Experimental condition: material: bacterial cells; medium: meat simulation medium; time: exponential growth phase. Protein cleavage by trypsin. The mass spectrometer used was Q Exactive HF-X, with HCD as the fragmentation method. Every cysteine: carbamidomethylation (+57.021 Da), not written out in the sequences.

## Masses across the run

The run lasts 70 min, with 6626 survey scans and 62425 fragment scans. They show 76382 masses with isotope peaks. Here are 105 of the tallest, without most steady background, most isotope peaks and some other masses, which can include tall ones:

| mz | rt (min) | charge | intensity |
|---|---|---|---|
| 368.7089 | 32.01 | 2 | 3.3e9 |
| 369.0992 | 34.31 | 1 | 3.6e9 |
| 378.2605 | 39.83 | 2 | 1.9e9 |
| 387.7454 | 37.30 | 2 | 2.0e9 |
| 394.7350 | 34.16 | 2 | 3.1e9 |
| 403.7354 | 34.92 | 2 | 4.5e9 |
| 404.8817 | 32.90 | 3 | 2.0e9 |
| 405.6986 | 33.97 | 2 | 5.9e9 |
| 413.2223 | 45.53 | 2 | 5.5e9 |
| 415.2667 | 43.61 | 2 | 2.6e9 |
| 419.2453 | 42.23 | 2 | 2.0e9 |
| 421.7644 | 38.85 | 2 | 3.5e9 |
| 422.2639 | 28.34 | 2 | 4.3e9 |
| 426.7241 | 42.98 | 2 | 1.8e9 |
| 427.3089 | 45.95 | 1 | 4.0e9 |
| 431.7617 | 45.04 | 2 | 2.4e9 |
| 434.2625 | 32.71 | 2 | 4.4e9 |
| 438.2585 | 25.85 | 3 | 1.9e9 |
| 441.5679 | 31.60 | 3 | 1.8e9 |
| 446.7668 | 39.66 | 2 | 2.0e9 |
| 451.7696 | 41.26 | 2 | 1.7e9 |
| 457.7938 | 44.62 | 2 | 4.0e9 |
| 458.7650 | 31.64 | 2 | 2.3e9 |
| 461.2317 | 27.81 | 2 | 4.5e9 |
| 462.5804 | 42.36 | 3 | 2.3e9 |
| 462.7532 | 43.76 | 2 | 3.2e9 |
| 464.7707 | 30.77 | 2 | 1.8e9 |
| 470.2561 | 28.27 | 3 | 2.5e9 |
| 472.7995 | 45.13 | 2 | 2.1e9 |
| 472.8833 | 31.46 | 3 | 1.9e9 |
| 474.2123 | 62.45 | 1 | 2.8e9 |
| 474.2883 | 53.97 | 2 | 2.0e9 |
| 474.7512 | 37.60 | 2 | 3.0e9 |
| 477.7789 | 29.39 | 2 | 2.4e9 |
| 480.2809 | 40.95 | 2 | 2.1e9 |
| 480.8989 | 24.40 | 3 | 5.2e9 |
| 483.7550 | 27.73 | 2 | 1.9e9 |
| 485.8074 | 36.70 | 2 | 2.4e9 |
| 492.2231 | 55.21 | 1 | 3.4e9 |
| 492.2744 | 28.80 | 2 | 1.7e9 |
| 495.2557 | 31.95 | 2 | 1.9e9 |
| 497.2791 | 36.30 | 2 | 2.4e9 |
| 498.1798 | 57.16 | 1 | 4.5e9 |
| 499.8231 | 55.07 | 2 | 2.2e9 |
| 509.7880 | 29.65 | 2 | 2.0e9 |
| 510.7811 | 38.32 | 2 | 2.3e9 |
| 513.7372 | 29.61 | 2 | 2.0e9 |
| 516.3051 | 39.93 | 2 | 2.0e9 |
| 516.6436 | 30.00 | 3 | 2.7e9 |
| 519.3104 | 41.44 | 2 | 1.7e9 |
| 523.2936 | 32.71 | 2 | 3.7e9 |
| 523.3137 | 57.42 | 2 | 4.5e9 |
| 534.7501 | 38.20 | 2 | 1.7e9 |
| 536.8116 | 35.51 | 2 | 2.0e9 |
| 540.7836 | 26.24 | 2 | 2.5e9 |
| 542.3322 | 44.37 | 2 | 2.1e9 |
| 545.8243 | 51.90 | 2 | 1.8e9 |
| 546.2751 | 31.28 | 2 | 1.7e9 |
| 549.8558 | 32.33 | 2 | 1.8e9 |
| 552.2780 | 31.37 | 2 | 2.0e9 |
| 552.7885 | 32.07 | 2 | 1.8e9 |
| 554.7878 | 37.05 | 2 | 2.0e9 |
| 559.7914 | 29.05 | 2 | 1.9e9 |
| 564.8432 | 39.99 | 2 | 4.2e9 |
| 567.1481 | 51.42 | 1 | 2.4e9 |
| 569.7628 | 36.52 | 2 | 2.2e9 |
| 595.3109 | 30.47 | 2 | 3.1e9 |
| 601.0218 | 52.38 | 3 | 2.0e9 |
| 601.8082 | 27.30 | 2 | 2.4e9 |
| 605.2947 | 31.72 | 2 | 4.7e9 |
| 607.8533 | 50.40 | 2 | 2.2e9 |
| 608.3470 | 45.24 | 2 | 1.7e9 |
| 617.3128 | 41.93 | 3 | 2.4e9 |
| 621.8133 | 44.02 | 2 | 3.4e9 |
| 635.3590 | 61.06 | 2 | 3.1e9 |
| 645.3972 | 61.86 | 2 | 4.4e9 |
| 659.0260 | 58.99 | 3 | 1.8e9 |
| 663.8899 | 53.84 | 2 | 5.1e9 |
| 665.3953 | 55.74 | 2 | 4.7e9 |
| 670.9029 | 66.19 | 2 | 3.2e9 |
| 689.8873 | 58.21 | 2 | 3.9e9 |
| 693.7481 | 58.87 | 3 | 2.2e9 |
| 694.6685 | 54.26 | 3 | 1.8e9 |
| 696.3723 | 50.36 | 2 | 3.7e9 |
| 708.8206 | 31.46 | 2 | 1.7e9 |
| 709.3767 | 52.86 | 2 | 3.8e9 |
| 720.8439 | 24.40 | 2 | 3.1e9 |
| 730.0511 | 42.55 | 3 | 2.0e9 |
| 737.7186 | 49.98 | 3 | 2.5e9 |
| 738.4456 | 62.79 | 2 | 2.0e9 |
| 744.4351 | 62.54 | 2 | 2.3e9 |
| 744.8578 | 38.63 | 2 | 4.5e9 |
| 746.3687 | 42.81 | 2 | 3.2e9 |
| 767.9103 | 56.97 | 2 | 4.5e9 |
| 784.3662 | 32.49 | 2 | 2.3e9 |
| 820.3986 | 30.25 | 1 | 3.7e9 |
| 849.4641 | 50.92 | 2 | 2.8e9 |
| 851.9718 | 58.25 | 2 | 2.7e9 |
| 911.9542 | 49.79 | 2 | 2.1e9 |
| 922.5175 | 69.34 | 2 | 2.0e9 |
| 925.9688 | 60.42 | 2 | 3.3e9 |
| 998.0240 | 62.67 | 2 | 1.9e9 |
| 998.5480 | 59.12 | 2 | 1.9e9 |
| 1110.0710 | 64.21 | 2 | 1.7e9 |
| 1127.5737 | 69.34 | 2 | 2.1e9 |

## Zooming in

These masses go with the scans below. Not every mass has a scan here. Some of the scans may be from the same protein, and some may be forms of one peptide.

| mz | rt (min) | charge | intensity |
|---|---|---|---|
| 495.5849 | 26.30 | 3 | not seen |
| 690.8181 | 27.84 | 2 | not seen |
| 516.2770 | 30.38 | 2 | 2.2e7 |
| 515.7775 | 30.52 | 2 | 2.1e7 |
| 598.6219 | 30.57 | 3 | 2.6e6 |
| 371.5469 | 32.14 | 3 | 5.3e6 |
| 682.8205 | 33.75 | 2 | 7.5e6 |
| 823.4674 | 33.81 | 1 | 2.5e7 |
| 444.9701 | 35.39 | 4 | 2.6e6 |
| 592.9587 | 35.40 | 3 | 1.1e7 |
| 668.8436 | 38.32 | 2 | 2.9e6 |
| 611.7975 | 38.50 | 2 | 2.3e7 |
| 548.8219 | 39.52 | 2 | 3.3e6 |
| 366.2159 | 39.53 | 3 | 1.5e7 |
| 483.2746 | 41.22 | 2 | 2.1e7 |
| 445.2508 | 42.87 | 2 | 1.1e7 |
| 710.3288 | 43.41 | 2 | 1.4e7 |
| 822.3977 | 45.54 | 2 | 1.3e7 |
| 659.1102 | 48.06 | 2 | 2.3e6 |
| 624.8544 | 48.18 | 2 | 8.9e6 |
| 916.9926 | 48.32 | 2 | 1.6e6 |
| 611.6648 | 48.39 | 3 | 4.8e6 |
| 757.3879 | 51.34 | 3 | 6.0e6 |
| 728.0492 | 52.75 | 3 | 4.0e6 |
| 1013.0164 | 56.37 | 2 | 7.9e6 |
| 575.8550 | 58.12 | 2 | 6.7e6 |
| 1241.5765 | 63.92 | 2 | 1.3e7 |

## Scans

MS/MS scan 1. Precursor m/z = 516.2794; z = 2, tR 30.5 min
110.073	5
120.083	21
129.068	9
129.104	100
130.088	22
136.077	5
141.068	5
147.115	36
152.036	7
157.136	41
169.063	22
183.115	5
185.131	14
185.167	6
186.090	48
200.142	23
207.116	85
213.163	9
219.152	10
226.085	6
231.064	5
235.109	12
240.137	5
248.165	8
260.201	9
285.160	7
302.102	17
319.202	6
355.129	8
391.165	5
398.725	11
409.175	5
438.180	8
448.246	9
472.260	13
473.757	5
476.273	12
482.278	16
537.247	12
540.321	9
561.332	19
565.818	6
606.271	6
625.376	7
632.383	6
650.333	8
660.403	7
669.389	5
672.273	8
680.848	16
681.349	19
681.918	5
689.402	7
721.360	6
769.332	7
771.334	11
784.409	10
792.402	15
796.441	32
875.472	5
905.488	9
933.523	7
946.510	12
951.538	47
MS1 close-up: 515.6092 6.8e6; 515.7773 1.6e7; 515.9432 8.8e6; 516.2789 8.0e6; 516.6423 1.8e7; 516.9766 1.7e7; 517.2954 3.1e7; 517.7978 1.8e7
Peptide matches:
#1 SFGNHEVLK at M+1: 0.99
From: Amino acid ABC transporter ATP-binding protein (RAK27_03910, A0AAW9JZP8)
Matched peaks:
imm. H: 110.073
imm. F: 120.083
y1-H2O: 129.104
y1-NH3: 130.088
y1: 147.115
a2: 207.116
b2: 235.109
y2: 260.201
y7^2: 398.725
internal GNHE: 438.180
y8^2: 472.260
y5: 625.376
y7: 796.441

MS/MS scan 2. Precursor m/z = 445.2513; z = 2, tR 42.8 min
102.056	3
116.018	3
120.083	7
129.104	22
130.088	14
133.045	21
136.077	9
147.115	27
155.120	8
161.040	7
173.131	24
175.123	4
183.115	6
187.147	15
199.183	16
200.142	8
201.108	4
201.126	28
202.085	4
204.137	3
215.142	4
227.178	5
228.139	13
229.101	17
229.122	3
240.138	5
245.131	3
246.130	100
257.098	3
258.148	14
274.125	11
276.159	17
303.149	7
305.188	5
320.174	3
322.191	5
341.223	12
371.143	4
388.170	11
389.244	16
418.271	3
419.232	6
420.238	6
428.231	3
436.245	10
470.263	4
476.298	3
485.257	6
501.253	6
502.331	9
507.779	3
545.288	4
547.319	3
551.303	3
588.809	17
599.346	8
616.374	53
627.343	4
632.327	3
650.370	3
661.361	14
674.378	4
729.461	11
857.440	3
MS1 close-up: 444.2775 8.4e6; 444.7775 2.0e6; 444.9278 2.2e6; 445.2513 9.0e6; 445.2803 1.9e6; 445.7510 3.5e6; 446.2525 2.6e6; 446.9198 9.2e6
Peptide matches:
#1 CINLLEK: 0.99
From: Amino acid ABC transporter ATP-binding protein (RAK27_03910, A0AAW9JZP8)
Matched peaks:
imm. E: 102.056
y1-H2O: 129.104
y1-NH3: 130.088
a1: 133.045
y1: 147.115
internal LL-CO: 199.183
internal IN-CO: 200.142
internal LL: 227.178
internal IN: 228.139
a2: 246.130
y2-H2O: 258.148
b2: 274.125
y2: 276.159
internal INL: 341.223
b3-NH3: 371.143
b3: 388.170
y3: 389.244
prec-H2O^2: 436.245
b4: 501.253
y4: 502.331
y5-NH3: 599.346
y5: 616.374
y6: 729.461

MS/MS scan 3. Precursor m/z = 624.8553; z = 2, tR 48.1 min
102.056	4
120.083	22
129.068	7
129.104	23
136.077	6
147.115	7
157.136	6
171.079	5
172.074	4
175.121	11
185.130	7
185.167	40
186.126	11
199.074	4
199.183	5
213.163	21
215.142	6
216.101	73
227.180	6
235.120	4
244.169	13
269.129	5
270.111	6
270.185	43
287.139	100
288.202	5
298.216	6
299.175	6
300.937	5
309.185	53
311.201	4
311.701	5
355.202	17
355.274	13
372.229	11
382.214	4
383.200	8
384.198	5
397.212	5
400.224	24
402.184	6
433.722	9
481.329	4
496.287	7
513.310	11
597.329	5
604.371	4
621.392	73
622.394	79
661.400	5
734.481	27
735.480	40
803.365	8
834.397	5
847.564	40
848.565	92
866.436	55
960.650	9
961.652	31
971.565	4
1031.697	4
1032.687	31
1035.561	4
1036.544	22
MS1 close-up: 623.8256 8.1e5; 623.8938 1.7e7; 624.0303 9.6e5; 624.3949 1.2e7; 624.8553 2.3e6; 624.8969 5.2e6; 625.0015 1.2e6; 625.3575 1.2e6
Peptide matches:
#1 VIGLPGDSISYK: 0.99
From: Signal peptidase I (lepB, A0AAW9JU86)
Matched peaks:
y1-H2O: 129.104
imm. Y: 136.077
y1: 147.115
a2: 185.167
b2: 213.163
b3: 270.185
y3: 397.212
y8^2: 433.722
y5: 597.329
y8: 866.436
y10: 1036.544
Further peaks fit a co-eluting peptide: TNAILLPHVIR (2+, m/z 623.89): y1 175.121, b2 216.101, b3 287.139, b4 400.224, b5 513.310, y5 621.392, y6 734.481, y7 847.564, y8 960.650

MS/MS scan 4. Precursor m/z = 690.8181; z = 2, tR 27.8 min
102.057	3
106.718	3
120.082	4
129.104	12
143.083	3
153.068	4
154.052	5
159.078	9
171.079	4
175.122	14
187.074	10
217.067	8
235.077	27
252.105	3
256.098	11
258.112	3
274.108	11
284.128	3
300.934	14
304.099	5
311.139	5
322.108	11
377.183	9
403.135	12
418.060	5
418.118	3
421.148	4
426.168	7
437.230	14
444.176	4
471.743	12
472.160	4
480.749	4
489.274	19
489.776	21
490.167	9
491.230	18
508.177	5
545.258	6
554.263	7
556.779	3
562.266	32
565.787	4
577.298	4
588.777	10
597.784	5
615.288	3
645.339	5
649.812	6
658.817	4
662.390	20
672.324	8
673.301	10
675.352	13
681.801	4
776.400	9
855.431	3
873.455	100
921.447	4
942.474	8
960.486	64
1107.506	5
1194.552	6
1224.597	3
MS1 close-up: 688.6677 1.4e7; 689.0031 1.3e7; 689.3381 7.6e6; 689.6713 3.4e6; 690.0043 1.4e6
Peptide matches:
#1 GESM[+15.9949]SPTLANSDR: 0.99
From: Signal peptidase I (lepB, A0AAW9JU86)
Matched peaks:
imm. E: 102.057
a2: 159.078
y1: 175.122
b2: 187.074
internal SM[+15.9949]-H2O: 217.067
internal SM[+15.9949]: 235.077
b3-H2O: 256.098
b3: 274.108
internal SM[+15.9949]S-H2O: 304.099
internal SM[+15.9949]S: 322.108
y3: 377.183
b4-H2O: 403.135
b4: 421.148
y8^2: 437.230
b5-CH4SO: 444.176
y9-H2O^2: 471.743
y9^2: 480.749
b5-H2O: 490.167
y4: 491.230
b5: 508.177
y10-H2O^2: 545.258
y10^2: 554.263
y5: 562.266
y11-CH4SO^2: 565.787
y11-H2O^2: 588.777
y11^2: 597.784
prec-CH4SO^2: 658.817
y6: 675.352
y7: 776.400
y8: 873.455
y9-H2O: 942.474
y9: 960.486
y11: 1194.552

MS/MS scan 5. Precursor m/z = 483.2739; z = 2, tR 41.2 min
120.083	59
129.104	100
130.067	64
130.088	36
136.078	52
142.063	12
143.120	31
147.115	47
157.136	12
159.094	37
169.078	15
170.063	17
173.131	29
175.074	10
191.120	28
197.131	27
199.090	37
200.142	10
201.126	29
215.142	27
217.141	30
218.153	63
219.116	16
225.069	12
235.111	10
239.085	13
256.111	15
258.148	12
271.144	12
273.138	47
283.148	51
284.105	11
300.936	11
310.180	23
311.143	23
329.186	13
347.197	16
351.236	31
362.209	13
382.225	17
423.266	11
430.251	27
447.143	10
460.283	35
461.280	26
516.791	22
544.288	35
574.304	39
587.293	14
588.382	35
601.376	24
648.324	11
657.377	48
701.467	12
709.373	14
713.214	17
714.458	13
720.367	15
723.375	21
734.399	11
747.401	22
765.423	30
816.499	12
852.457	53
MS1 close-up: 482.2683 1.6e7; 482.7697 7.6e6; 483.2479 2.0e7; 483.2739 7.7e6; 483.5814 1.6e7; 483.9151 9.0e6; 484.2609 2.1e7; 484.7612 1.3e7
Peptide matches:
#1 LSGGDILYK: 0.99
From: Amino acid ABC transporter ATP-binding protein (RAK27_03910, A0AAW9JZP8)
Matched peaks:
y1-H2O: 129.104
y1-NH3: 130.088
imm. Y: 136.078
y1: 147.115
a2: 173.131
b2: 201.126
b3: 258.148
y2: 310.180
y3: 423.266
y7: 765.423
y8: 852.457
Further peaks fit a co-eluting peptide: NWDSEDIKIEAK (3+, m/z 483.25): y2 218.153, y3 347.197, y4 460.283, y5 588.382, y6 701.467

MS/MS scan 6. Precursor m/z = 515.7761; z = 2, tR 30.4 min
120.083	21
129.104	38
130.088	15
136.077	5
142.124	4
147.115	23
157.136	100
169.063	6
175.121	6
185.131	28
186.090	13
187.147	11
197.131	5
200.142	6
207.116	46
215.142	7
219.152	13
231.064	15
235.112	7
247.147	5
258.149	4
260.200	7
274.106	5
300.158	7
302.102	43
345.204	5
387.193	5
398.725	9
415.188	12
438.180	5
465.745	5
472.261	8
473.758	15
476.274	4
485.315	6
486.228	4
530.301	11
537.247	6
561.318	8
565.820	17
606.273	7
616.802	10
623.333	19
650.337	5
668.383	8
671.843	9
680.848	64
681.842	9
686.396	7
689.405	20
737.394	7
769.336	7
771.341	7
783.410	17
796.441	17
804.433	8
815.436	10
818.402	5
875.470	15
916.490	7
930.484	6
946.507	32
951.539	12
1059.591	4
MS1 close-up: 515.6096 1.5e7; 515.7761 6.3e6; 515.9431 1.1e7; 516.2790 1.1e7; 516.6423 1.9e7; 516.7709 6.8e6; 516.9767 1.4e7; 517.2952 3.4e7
Peptide matches:
#1 SFGNHEVLK: 0.99
From: Amino acid ABC transporter ATP-binding protein (RAK27_03910, A0AAW9JZP8)
Matched peaks:
imm. F: 120.083
y1-H2O: 129.104
y1-NH3: 130.088
y1: 147.115
a2: 207.116
b2: 235.112
y2: 260.200
y7^2: 398.725
y8^2: 472.261
y7: 796.441
Further peaks fit a co-eluting peptide: LTENSPQLK (2+, m/z 515.29): b2 215.142, y4 485.315, y6 686.396, y7 815.436, y8 916.490

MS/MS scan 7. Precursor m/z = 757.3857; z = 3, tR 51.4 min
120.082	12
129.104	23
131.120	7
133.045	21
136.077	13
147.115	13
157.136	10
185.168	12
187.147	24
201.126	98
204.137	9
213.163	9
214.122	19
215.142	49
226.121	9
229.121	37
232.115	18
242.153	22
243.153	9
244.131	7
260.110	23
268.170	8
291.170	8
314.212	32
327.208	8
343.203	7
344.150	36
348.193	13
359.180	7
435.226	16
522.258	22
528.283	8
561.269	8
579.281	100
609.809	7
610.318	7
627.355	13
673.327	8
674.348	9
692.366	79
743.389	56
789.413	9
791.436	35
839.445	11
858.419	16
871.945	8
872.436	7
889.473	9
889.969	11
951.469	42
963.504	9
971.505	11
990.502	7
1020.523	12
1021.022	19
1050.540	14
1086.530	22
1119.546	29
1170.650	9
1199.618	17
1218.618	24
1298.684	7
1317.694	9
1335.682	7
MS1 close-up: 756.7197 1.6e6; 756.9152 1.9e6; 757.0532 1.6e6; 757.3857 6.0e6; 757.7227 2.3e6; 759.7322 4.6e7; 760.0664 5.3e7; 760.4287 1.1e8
Peptide matches:
#1 DIDFTVNKGEVVCVIGSSGSGK at M+2: 0.99
From: Amino acid ABC transporter ATP-binding protein (RAK27_03910, A0AAW9JZP8)
Matched peaks:
imm. F: 120.082
y1-H2O: 129.104
imm. C(cam): 133.045
y1: 147.115
internal VI-CO: 185.168
a2: 201.126
y2: 204.137
internal VI: 213.163
internal VN: 214.122
b2: 229.121
internal VC-CO: 232.115
internal VC: 260.110
y3: 291.170
b3: 344.150
y4: 348.193
internal VVC: 359.180
y5: 435.226
y6: 522.258
y7-H2O: 561.269
y7: 579.281
b11^2: 609.809
b6-H2O: 673.327
y8: 692.366
y16^2: 789.413
y9: 791.436
y18^2: 889.473
y18^2 isotope: 889.969
y10: 951.469
b9: 990.502
y20^2: 1020.523
y20^2 isotope: 1021.022
y11: 1050.540
b10: 1119.546
b11: 1218.618
b12: 1317.694
y14: 1335.682

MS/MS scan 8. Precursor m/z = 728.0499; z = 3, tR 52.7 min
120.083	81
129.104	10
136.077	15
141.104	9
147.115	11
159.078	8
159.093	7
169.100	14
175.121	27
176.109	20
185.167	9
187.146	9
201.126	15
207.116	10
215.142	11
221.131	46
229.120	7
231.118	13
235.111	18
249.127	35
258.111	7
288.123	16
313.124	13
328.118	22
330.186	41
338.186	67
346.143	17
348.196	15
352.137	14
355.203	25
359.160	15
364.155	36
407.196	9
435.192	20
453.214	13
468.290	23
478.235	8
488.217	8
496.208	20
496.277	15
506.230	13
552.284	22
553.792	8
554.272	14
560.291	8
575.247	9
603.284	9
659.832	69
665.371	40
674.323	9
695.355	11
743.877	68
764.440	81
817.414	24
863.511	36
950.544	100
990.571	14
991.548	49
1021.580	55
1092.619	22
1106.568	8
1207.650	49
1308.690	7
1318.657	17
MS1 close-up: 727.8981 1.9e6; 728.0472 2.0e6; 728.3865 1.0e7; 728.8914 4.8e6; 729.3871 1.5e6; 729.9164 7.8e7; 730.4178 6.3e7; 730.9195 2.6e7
Peptide matches:
#1 FSIVTFPAPDDPSQNYVKR at M+1: 0.99
From: Signal peptidase I (lepB, A0AAW9JU86)
Matched peaks:
imm. F: 120.083
imm. Y: 136.077
y1: 175.121
a2: 207.116
b2: 235.111
internal PDD: 328.118
b3-H2O: 330.186
b3: 348.196
internal PAPDD: 496.208
y8^2: 496.277
y9^2: 553.792
y11^2: 659.832
y12^2: 695.355
y13^2: 743.877
y14^2: 817.414
y8: 991.548
y9: 1106.568
y11: 1318.657

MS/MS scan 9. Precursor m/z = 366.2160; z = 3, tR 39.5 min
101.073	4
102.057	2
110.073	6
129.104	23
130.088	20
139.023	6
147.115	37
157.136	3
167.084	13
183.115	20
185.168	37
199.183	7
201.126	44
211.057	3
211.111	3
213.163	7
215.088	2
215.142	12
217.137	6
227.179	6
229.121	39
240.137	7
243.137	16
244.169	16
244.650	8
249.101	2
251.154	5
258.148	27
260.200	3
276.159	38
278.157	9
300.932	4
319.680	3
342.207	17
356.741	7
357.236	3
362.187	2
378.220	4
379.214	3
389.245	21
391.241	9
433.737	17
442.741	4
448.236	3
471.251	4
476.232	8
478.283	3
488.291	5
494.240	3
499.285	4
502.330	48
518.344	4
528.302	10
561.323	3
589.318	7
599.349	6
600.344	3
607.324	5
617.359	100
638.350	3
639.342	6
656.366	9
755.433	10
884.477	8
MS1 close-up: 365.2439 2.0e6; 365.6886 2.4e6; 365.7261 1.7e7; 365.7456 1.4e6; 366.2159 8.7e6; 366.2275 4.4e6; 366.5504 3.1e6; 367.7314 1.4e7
Peptide matches:
#1 VIEVQHLMK: 0.99
From: Amino acid ABC transporter ATP-binding protein (RAK27_03910, A0AAW9JZP8)
Matched peaks:
imm. Q: 101.073
imm. E: 102.057
imm. H: 110.073
y1-H2O: 129.104
y1-NH3: 130.088
y1: 147.115
a2: 185.168
b2: 213.163
y2: 278.157
b3: 342.207
y6^2: 378.220
internal QHL: 379.214
y3: 391.241
y7-H2O^2: 433.737
y7^2: 442.741
internal VQHL: 478.283
internal EVQH: 494.240
y8^2: 499.285
y4: 528.302
y5-NH3: 639.342
y5: 656.366
y6: 755.433
y7: 884.477

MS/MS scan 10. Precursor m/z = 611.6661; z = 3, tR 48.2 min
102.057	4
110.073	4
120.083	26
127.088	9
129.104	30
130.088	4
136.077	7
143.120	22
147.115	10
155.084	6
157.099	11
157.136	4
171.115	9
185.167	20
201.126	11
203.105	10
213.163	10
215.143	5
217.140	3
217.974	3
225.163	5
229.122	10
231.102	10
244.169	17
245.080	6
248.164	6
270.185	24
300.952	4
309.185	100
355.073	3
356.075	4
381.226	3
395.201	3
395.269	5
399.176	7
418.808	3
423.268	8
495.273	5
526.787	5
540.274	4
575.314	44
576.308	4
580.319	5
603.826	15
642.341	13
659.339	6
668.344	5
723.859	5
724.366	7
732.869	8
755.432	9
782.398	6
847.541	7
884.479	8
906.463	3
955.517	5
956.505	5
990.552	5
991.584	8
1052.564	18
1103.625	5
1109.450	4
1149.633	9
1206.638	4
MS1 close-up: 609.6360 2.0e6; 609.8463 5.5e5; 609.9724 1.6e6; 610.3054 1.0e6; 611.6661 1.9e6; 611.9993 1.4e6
Peptide matches:
#1 GVIVEEGPPAEIFNHPK: 0.99
From: Amino acid ABC transporter ATP-binding protein (RAK27_03910, A0AAW9JZP8)
Matched peaks:
imm. E: 102.057
imm. H: 110.073
imm. F: 120.083
internal GP-CO: 127.088
a2: 129.104
y1-NH3: 130.088
y1: 147.115
internal GP: 155.084
b2: 157.099
internal VI-CO: 185.167
internal VE-CO: 201.126
internal VI: 213.163
internal VE: 229.122
y2: 244.169
b3: 270.185
y3: 381.226
internal PPAE: 395.201
y4: 495.273
y9^2: 526.787
y10^2: 575.314
y11^2: 603.826
y5: 642.341
y12-H2O^2: 659.339
y12^2: 668.344
y13-H2O^2: 723.859
y13-NH3^2: 724.366
y13^2: 732.869
y6: 755.432
y14^2: 782.398
y7: 884.479
y8: 955.517
y9: 1052.564
y10: 1149.633
y11: 1206.638

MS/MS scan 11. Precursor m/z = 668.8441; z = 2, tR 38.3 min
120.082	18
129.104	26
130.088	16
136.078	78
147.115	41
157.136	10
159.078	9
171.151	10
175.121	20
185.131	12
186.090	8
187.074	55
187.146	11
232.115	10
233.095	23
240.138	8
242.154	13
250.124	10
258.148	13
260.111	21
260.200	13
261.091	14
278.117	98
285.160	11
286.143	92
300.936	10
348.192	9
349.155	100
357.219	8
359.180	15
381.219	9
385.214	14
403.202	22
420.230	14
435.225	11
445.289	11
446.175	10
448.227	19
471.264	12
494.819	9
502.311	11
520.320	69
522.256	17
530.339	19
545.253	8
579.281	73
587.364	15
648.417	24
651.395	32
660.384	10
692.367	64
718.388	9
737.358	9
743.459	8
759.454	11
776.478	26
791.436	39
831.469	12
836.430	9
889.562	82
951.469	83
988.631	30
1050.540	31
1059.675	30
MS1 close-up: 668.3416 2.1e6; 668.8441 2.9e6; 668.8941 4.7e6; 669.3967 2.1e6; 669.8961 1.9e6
Peptide matches:
#1 GEVVCVIGSSGSGK at M+1: 0.99
From: Amino acid ABC transporter ATP-binding protein (RAK27_03910, A0AAW9JZP8)
Matched peaks:
y1-H2O: 129.104
y1-NH3: 130.088
y1: 147.115
a2: 159.078
b2: 187.074
a3: 258.148
b3: 286.143
y4: 348.192
a4: 357.219
internal VVC: 359.180
b4: 385.214
y5: 435.225
y6: 522.256
y7: 579.281
y8: 692.367
y9: 791.436
y10: 951.469
y11: 1050.540

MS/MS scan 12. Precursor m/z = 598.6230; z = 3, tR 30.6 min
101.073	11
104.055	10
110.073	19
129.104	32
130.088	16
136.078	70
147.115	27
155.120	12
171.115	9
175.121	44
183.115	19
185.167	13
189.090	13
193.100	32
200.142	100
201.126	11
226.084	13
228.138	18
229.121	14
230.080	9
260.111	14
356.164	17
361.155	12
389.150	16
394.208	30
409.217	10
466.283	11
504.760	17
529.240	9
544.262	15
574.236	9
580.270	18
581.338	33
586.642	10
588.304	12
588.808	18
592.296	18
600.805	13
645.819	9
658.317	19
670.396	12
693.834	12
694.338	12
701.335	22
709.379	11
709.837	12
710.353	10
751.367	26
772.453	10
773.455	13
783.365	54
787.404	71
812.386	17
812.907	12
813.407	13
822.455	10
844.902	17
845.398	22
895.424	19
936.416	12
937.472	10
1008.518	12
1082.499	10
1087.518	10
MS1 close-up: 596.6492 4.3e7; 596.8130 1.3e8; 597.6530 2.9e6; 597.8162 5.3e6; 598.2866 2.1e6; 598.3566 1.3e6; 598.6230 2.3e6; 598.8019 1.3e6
Peptide matches:
#1 NIM[+15.9949]QDTHDINEYRK at M+1: 0.98
From: Amino acid ABC transporter ATP-binding protein (RAK27_03910, A0AAW9JZP8)
Matched peaks:
imm. Q: 101.073
imm. M: 104.055
imm. H: 110.073
y1-H2O: 129.104
y1-NH3: 130.088
imm. Y: 136.078
y1: 147.115
a2: 200.142
b2: 228.138
y3: 466.283
y9^2: 588.304
y9^2 isotope: 588.808
y10^2: 645.819
y11-NH3^2: 701.335
y5: 709.379
y11^2: 709.837
y12-CH4SO^2: 751.367
y12^2: 783.365
y6: 822.455

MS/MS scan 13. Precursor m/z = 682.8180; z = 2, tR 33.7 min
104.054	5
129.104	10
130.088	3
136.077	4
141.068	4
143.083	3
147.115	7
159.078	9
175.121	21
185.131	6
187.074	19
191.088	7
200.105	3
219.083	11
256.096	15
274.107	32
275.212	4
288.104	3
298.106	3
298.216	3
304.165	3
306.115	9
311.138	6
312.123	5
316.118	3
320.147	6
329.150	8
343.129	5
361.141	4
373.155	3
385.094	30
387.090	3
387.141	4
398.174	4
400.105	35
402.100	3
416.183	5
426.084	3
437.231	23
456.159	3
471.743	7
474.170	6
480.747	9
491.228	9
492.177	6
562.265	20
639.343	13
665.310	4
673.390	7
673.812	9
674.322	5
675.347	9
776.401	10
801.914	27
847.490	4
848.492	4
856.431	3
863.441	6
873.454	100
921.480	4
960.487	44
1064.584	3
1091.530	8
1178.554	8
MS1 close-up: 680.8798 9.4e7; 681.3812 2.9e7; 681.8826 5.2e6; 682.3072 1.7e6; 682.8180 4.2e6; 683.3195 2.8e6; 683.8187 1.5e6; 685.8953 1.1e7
Compared with scan 4, this peptide measures about 16.00 Da lighter. The peaks in common include that scan's y4, y5, y6, y7, y8, y8^2, y9 and y9^2. Moved by the same mass: that scan's b5 to 492.177, y11 to 1178.554.
Peptide matches:
#1 GESMSPTLANSDR: 0.99
From: Signal peptidase I (lepB, A0AAW9JU86)
Matched peaks:
imm. M: 104.054
a2: 159.078
y1: 175.121
internal LA: 185.131
b2: 187.074
internal SM-CO: 191.088
internal SM: 219.083
b3-H2O: 256.096
b3: 274.107
internal SMS-H2O: 288.104
internal SMS: 306.115
b4-H2O: 387.141
y8^2: 437.231
y9-H2O^2: 471.743
b5-H2O: 474.170
y9^2: 480.747
y4: 491.228
b5: 492.177
y5: 562.265
prec-H2O^2: 673.812
y6: 675.347
y7: 776.401
y8-NH3: 856.431
y8: 873.454
y9: 960.487
y10: 1091.530
y11: 1178.554

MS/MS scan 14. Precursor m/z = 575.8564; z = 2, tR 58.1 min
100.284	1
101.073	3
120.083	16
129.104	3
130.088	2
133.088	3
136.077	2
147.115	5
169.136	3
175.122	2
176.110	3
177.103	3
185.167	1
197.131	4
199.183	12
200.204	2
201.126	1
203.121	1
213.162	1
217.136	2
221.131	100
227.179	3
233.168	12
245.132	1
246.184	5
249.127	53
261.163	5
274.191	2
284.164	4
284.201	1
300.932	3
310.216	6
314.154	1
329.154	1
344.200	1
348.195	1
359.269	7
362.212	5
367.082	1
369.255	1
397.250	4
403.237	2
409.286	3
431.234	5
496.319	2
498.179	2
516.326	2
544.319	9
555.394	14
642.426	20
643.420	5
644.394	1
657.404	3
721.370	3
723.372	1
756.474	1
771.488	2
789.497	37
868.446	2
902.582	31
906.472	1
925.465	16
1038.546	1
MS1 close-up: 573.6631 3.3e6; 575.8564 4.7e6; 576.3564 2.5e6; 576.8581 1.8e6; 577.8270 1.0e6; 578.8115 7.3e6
Peptide matches:
#1 TFIFSPVIVK: 0.99
From: Signal peptidase I (lepB, A0AAW9JU86)
Matched peaks:
imm. F: 120.083
y1-H2O: 129.104
y1-NH3: 130.088
y1: 147.115
internal PV-CO: 169.136
internal VI-CO: 185.167
internal PV: 197.131
internal VI: 213.162
a2: 221.131
internal FI-CO: 233.168
y2: 246.184
b2: 249.127
internal FI: 261.163
internal SPV: 284.164
internal PVI: 310.216
b3-H2O: 344.200
internal IFS: 348.195
y3: 359.269
b3: 362.212
internal SPVI: 397.250
internal PVIV: 409.286
internal FSPV: 431.234
y9-H2O^2: 516.326
y5: 555.394
y6: 642.426
y7-H2O: 771.488
y7: 789.497
y8: 902.582

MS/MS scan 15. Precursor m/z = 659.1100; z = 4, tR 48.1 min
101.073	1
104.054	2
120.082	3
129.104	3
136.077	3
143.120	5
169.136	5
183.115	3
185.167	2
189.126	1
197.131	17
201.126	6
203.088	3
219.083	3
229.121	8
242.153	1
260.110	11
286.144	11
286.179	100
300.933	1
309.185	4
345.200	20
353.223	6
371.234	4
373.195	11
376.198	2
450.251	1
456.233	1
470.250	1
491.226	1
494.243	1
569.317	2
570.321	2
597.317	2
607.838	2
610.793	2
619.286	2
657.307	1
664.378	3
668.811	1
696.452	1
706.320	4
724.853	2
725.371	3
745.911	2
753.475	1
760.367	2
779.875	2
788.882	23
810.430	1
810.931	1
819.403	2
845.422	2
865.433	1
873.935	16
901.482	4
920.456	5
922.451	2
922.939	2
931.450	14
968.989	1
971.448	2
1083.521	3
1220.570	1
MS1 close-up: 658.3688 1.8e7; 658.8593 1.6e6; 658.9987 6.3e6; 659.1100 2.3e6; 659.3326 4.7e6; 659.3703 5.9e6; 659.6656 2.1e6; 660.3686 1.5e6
Peptide matches:
#1 KNLQLVGMEEYINAKPSQLSGGQK at M+1: 0.90
From: Amino acid ABC transporter ATP-binding protein (RAK27_03910, A0AAW9JZP8)
Matched peaks:
imm. Q: 101.073
imm. M: 104.054
y1-H2O: 129.104
imm. Y: 136.077
y12^2: 607.838
y13^2: 664.378
b6: 696.452
y14^2: 745.911
b7: 753.475
y15^2: 810.430
y15^2 isotope: 810.931
y9: 901.482
y17-H2O^2: 931.450
y18^2: 968.989

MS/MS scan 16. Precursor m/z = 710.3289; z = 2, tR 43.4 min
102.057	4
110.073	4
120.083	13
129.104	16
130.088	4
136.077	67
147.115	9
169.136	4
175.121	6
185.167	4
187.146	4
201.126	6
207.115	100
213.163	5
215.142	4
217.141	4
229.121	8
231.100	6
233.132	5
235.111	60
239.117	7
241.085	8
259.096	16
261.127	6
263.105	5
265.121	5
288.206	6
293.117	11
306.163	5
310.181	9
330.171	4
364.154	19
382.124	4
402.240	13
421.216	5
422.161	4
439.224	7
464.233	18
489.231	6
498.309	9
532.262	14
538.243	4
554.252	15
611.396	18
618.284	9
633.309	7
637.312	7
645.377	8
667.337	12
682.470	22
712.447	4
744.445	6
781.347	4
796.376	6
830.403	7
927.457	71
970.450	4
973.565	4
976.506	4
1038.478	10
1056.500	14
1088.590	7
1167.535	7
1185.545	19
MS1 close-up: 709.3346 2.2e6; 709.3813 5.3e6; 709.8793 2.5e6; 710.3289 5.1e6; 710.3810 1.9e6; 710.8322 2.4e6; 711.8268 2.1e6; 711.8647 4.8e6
Peptide matches:
#1 AYEEPYLDEYK: 0.99
From: Signal peptidase I (lepB, A0AAW9JU86)
Matched peaks:
imm. E: 102.057
y1-H2O: 129.104
y1-NH3: 130.088
imm. Y: 136.077
y1: 147.115
internal LD-CO: 201.126
a2: 207.115
internal LD: 229.121
internal EE-CO: 231.100
internal PY-CO: 233.132
b2: 235.111
internal EE-H2O: 241.085
internal EE: 259.096
internal PY: 261.127
internal YE-CO: 265.121
internal YE: 293.117
y2: 310.181
b3: 364.154
y3-H2O: 421.216
internal YEE: 422.161
y3: 439.224
y7^2: 464.233
y4: 554.252
internal PYLDE: 618.284
y5: 667.337
internal PYLDEY: 781.347
y6: 830.403
y7: 927.457
y8: 1056.500
y9-H2O: 1167.535
y9: 1185.545

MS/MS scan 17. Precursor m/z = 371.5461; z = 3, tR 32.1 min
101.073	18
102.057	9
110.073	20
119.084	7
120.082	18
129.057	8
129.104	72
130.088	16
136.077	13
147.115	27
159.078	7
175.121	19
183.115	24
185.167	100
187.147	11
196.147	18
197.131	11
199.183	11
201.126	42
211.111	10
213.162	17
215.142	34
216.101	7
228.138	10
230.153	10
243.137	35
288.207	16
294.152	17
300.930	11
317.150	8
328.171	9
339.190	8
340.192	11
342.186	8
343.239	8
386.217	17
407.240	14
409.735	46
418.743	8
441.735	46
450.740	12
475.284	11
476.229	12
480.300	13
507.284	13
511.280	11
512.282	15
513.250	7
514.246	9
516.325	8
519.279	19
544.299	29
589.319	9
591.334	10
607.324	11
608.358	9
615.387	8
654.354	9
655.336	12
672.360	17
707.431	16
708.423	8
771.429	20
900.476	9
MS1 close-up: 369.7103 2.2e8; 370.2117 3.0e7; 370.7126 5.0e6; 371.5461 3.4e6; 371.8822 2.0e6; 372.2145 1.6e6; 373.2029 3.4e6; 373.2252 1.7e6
Against scan 9, this peptide measures about 15.99 Da heavier. Shared peaks include scan 9's b2 and y1. Shifted by that mass: that scan's y2 to 294.152, y3 to 407.240, y4 to 544.299, y5 to 672.360, y6 to 771.429.
Peptide matches:
#1 VIEVQHLM[+15.9949]K: 0.99
From: Amino acid ABC transporter ATP-binding protein (RAK27_03910, A0AAW9JZP8)
Matched peaks:
imm. Q: 101.073
imm. E: 102.057
imm. H: 110.073
y1-H2O: 129.104
y1-NH3: 130.088
y1: 147.115
a2: 185.167
b2: 213.162
y2-CH4SO: 230.153
y2: 294.152
y5-NH3^2: 328.171
y3-CH4SO: 343.239
y6^2: 386.217
y3: 407.240
y7-CH4SO^2: 418.743
y7-H2O^2: 441.735
y7^2: 450.740
y8-CH4SO^2: 475.284
y4-CH4SO: 480.300
y8^2: 507.284
y4: 544.299
y5-CH4SO: 608.358
y5-NH3: 655.336
y5: 672.360
y6-CH4SO: 707.431
y6: 771.429
y7: 900.476

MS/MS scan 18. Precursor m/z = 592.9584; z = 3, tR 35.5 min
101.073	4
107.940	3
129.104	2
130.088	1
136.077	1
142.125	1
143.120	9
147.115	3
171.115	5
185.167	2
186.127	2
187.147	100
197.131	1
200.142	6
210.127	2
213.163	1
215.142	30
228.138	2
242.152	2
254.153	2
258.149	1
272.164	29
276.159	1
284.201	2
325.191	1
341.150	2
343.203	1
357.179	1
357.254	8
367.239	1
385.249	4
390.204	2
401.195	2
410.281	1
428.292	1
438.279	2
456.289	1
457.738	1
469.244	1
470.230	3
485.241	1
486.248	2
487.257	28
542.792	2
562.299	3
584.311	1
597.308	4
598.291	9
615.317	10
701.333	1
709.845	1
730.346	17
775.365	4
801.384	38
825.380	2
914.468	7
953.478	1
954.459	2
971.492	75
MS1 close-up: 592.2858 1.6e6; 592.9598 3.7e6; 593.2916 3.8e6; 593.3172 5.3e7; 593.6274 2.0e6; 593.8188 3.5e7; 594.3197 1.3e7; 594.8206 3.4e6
Peptide matches:
#1 NIMQDTHDINEYRK: 0.90
From: Amino acid ABC transporter ATP-binding protein (RAK27_03910, A0AAW9JZP8)
Matched peaks:
imm. Q: 101.073
y1-H2O: 129.104
y1-NH3: 130.088
imm. Y: 136.077
y1: 147.115
a2: 200.142
b2-H2O: 210.127
b2: 228.138
y7^2: 469.244
y11-NH3^2: 701.333
y11^2: 709.845
y12^2: 775.365
Further peaks fit a co-eluting peptide: TLGLADQPNEK (2+, m/z 593.32): b2 215.142, b3 272.164, y2 276.159, b4 385.249, y3 390.204, b5 456.289, y4 487.257, y5 615.317, y6 730.346, y7 801.384, y8 914.468, y9 971.492

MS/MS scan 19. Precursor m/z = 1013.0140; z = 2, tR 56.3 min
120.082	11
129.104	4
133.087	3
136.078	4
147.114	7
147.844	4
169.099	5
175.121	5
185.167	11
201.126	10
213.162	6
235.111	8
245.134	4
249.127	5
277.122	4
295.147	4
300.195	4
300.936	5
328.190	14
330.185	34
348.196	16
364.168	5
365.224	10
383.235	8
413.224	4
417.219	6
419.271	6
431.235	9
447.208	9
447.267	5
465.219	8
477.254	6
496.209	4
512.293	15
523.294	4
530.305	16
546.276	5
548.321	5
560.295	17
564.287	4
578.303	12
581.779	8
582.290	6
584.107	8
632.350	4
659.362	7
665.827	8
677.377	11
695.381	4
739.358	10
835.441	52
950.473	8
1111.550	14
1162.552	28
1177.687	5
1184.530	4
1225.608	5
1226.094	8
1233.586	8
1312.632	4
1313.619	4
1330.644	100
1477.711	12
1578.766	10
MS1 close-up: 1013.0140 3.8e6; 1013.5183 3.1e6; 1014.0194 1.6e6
Peptide matches:
#1 FSIVTFPAPDDPSQNYVK: 0.99
From: Signal peptidase I (lepB, A0AAW9JU86)
Matched peaks:
imm. F: 120.082
y1-H2O: 129.104
imm. Y: 136.078
y1: 147.114
internal PA: 169.099
internal IV-CO: 185.167
internal SI: 201.126
internal IV: 213.162
b2: 235.111
internal FP: 245.134
internal TF: 249.127
internal SIV: 300.195
b3-H2O: 330.185
b3: 348.196
internal FPAP: 413.224
internal TFPA: 417.219
a4: 419.271
b4: 447.267
internal PAPDD: 496.209
y4: 523.294
b5-H2O: 530.305
y10^2: 581.779
y12^2: 665.827
b6-H2O: 677.377
b6: 695.381
y13^2: 739.358
y7: 835.441
y8: 950.473
y10: 1162.552
y11: 1233.586
y12-H2O: 1312.632
y12-NH3: 1313.619
y12: 1330.644
y13: 1477.711
y14: 1578.766

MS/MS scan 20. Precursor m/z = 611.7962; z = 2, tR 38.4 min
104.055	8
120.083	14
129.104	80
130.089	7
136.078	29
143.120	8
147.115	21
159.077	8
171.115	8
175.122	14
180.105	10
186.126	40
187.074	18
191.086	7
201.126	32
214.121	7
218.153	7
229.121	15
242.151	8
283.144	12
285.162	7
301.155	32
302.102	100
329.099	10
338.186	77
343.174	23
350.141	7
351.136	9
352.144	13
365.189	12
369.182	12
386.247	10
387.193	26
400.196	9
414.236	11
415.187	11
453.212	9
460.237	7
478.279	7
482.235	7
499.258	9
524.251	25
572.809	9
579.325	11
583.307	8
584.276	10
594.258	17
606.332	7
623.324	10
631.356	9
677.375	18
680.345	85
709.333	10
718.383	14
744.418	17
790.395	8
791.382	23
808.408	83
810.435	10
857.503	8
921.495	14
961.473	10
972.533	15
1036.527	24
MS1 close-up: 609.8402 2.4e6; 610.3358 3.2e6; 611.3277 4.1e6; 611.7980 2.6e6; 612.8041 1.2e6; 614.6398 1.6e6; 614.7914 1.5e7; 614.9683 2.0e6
Peptide matches:
#1 ADDIQGVADYR: 0.99
From: Signal peptidase I (lepB, A0AAW9JU86)
Matched peaks:
imm. Y: 136.078
internal VA-CO: 143.120
a2: 159.077
internal VA: 171.115
y1: 175.122
b2: 187.074
internal DI-CO: 201.126
internal DI: 229.121
internal IQ: 242.151
b3: 302.102
y2: 338.186
internal ADY: 350.141
a4: 387.193
b4: 415.187
y3: 453.212
y4: 524.251
y5: 623.324
y6: 680.345
y7-H2O: 790.395
y7-NH3: 791.382
y7: 808.408
y8: 921.495
y9: 1036.527

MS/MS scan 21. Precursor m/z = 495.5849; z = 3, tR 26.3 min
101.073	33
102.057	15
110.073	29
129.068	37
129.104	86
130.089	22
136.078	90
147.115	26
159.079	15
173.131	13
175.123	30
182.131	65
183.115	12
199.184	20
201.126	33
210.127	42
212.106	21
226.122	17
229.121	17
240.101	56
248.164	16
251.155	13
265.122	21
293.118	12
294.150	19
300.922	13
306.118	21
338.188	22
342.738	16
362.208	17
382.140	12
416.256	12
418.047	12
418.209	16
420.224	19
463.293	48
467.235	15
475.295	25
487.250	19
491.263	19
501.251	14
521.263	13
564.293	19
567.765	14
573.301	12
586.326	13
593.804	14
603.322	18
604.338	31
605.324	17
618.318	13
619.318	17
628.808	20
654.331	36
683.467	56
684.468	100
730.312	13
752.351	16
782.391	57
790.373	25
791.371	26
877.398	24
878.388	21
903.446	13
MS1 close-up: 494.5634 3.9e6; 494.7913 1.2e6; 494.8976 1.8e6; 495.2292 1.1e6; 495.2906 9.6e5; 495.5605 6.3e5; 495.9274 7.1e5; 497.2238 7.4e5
Peptide matches: not identified

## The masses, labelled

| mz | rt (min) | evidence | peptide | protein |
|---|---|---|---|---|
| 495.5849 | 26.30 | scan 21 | unlabelled | - |
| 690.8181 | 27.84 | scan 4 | GESM[+15.9949]SPTLANSDR | lepB |
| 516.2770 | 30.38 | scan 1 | SFGNHEVLK at M+1 | Amino acid ABC transporter ATP-binding protein (A0AAW9JZP8) |
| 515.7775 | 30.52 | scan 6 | SFGNHEVLK | Amino acid ABC transporter ATP-binding protein (A0AAW9JZP8) |
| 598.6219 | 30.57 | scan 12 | NIM[+15.9949]QDTHDINEYRK at M+1 | Amino acid ABC transporter ATP-binding protein (A0AAW9JZP8) |
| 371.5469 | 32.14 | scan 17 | VIEVQHLM[+15.9949]K | Amino acid ABC transporter ATP-binding protein (A0AAW9JZP8) |
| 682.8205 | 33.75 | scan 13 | GESMSPTLANSDR | lepB |
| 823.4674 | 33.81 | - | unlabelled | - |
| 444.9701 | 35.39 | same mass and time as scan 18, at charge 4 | NIMQDTHDINEYRK | Amino acid ABC transporter ATP-binding protein (A0AAW9JZP8) |
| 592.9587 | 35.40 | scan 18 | NIMQDTHDINEYRK | Amino acid ABC transporter ATP-binding protein (A0AAW9JZP8) |
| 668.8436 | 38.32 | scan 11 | GEVVCVIGSSGSGK at M+1 | Amino acid ABC transporter ATP-binding protein (A0AAW9JZP8) |
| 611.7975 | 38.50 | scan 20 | ADDIQGVADYR | lepB |
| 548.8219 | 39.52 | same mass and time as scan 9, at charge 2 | VIEVQHLMK | Amino acid ABC transporter ATP-binding protein (A0AAW9JZP8) |
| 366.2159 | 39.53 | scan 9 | VIEVQHLMK | Amino acid ABC transporter ATP-binding protein (A0AAW9JZP8) |
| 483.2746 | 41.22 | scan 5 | LSGGDILYK | Amino acid ABC transporter ATP-binding protein (A0AAW9JZP8) |
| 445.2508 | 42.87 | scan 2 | CINLLEK | Amino acid ABC transporter ATP-binding protein (A0AAW9JZP8) |
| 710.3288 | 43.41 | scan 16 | AYEEPYLDEYK | lepB |
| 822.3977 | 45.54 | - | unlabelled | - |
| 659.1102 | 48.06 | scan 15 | KNLQLVGMEEYINAKPSQLSGGQK at M+1 | Amino acid ABC transporter ATP-binding protein (A0AAW9JZP8) |
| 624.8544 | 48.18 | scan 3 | VIGLPGDSISYK | lepB |
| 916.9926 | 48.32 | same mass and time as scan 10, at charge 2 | GVIVEEGPPAEIFNHPK | Amino acid ABC transporter ATP-binding protein (A0AAW9JZP8) |
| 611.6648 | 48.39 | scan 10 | GVIVEEGPPAEIFNHPK | Amino acid ABC transporter ATP-binding protein (A0AAW9JZP8) |
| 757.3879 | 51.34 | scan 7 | DIDFTVNKGEVVCVIGSSGSGK at M+2 | Amino acid ABC transporter ATP-binding protein (A0AAW9JZP8) |
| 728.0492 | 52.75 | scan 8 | FSIVTFPAPDDPSQNYVKR at M+1 | lepB |
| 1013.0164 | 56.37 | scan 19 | FSIVTFPAPDDPSQNYVK | lepB |
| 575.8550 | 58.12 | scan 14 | TFIFSPVIVK | lepB |
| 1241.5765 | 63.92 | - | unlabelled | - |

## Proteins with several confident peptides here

- Scans 1, 2, 5, 6, 7, 9, 10, 11, 12, 15, 17 and 18: 9 peptides of Amino acid ABC transporter ATP-binding protein (RAK27_03910, A0AAW9JZP8). These scans cover residues 4-43, 49-64, 67-80, 122-145 and 215-231 of its 244 residues.
- Scans 3, 4, 8, 13, 14, 16, 19 and 20: 7 peptides of Signal peptidase I (lepB, A0AAW9JU86). These scans cover residues 37-59, 71-101, 111-121 and 171-181 of its 193 residues.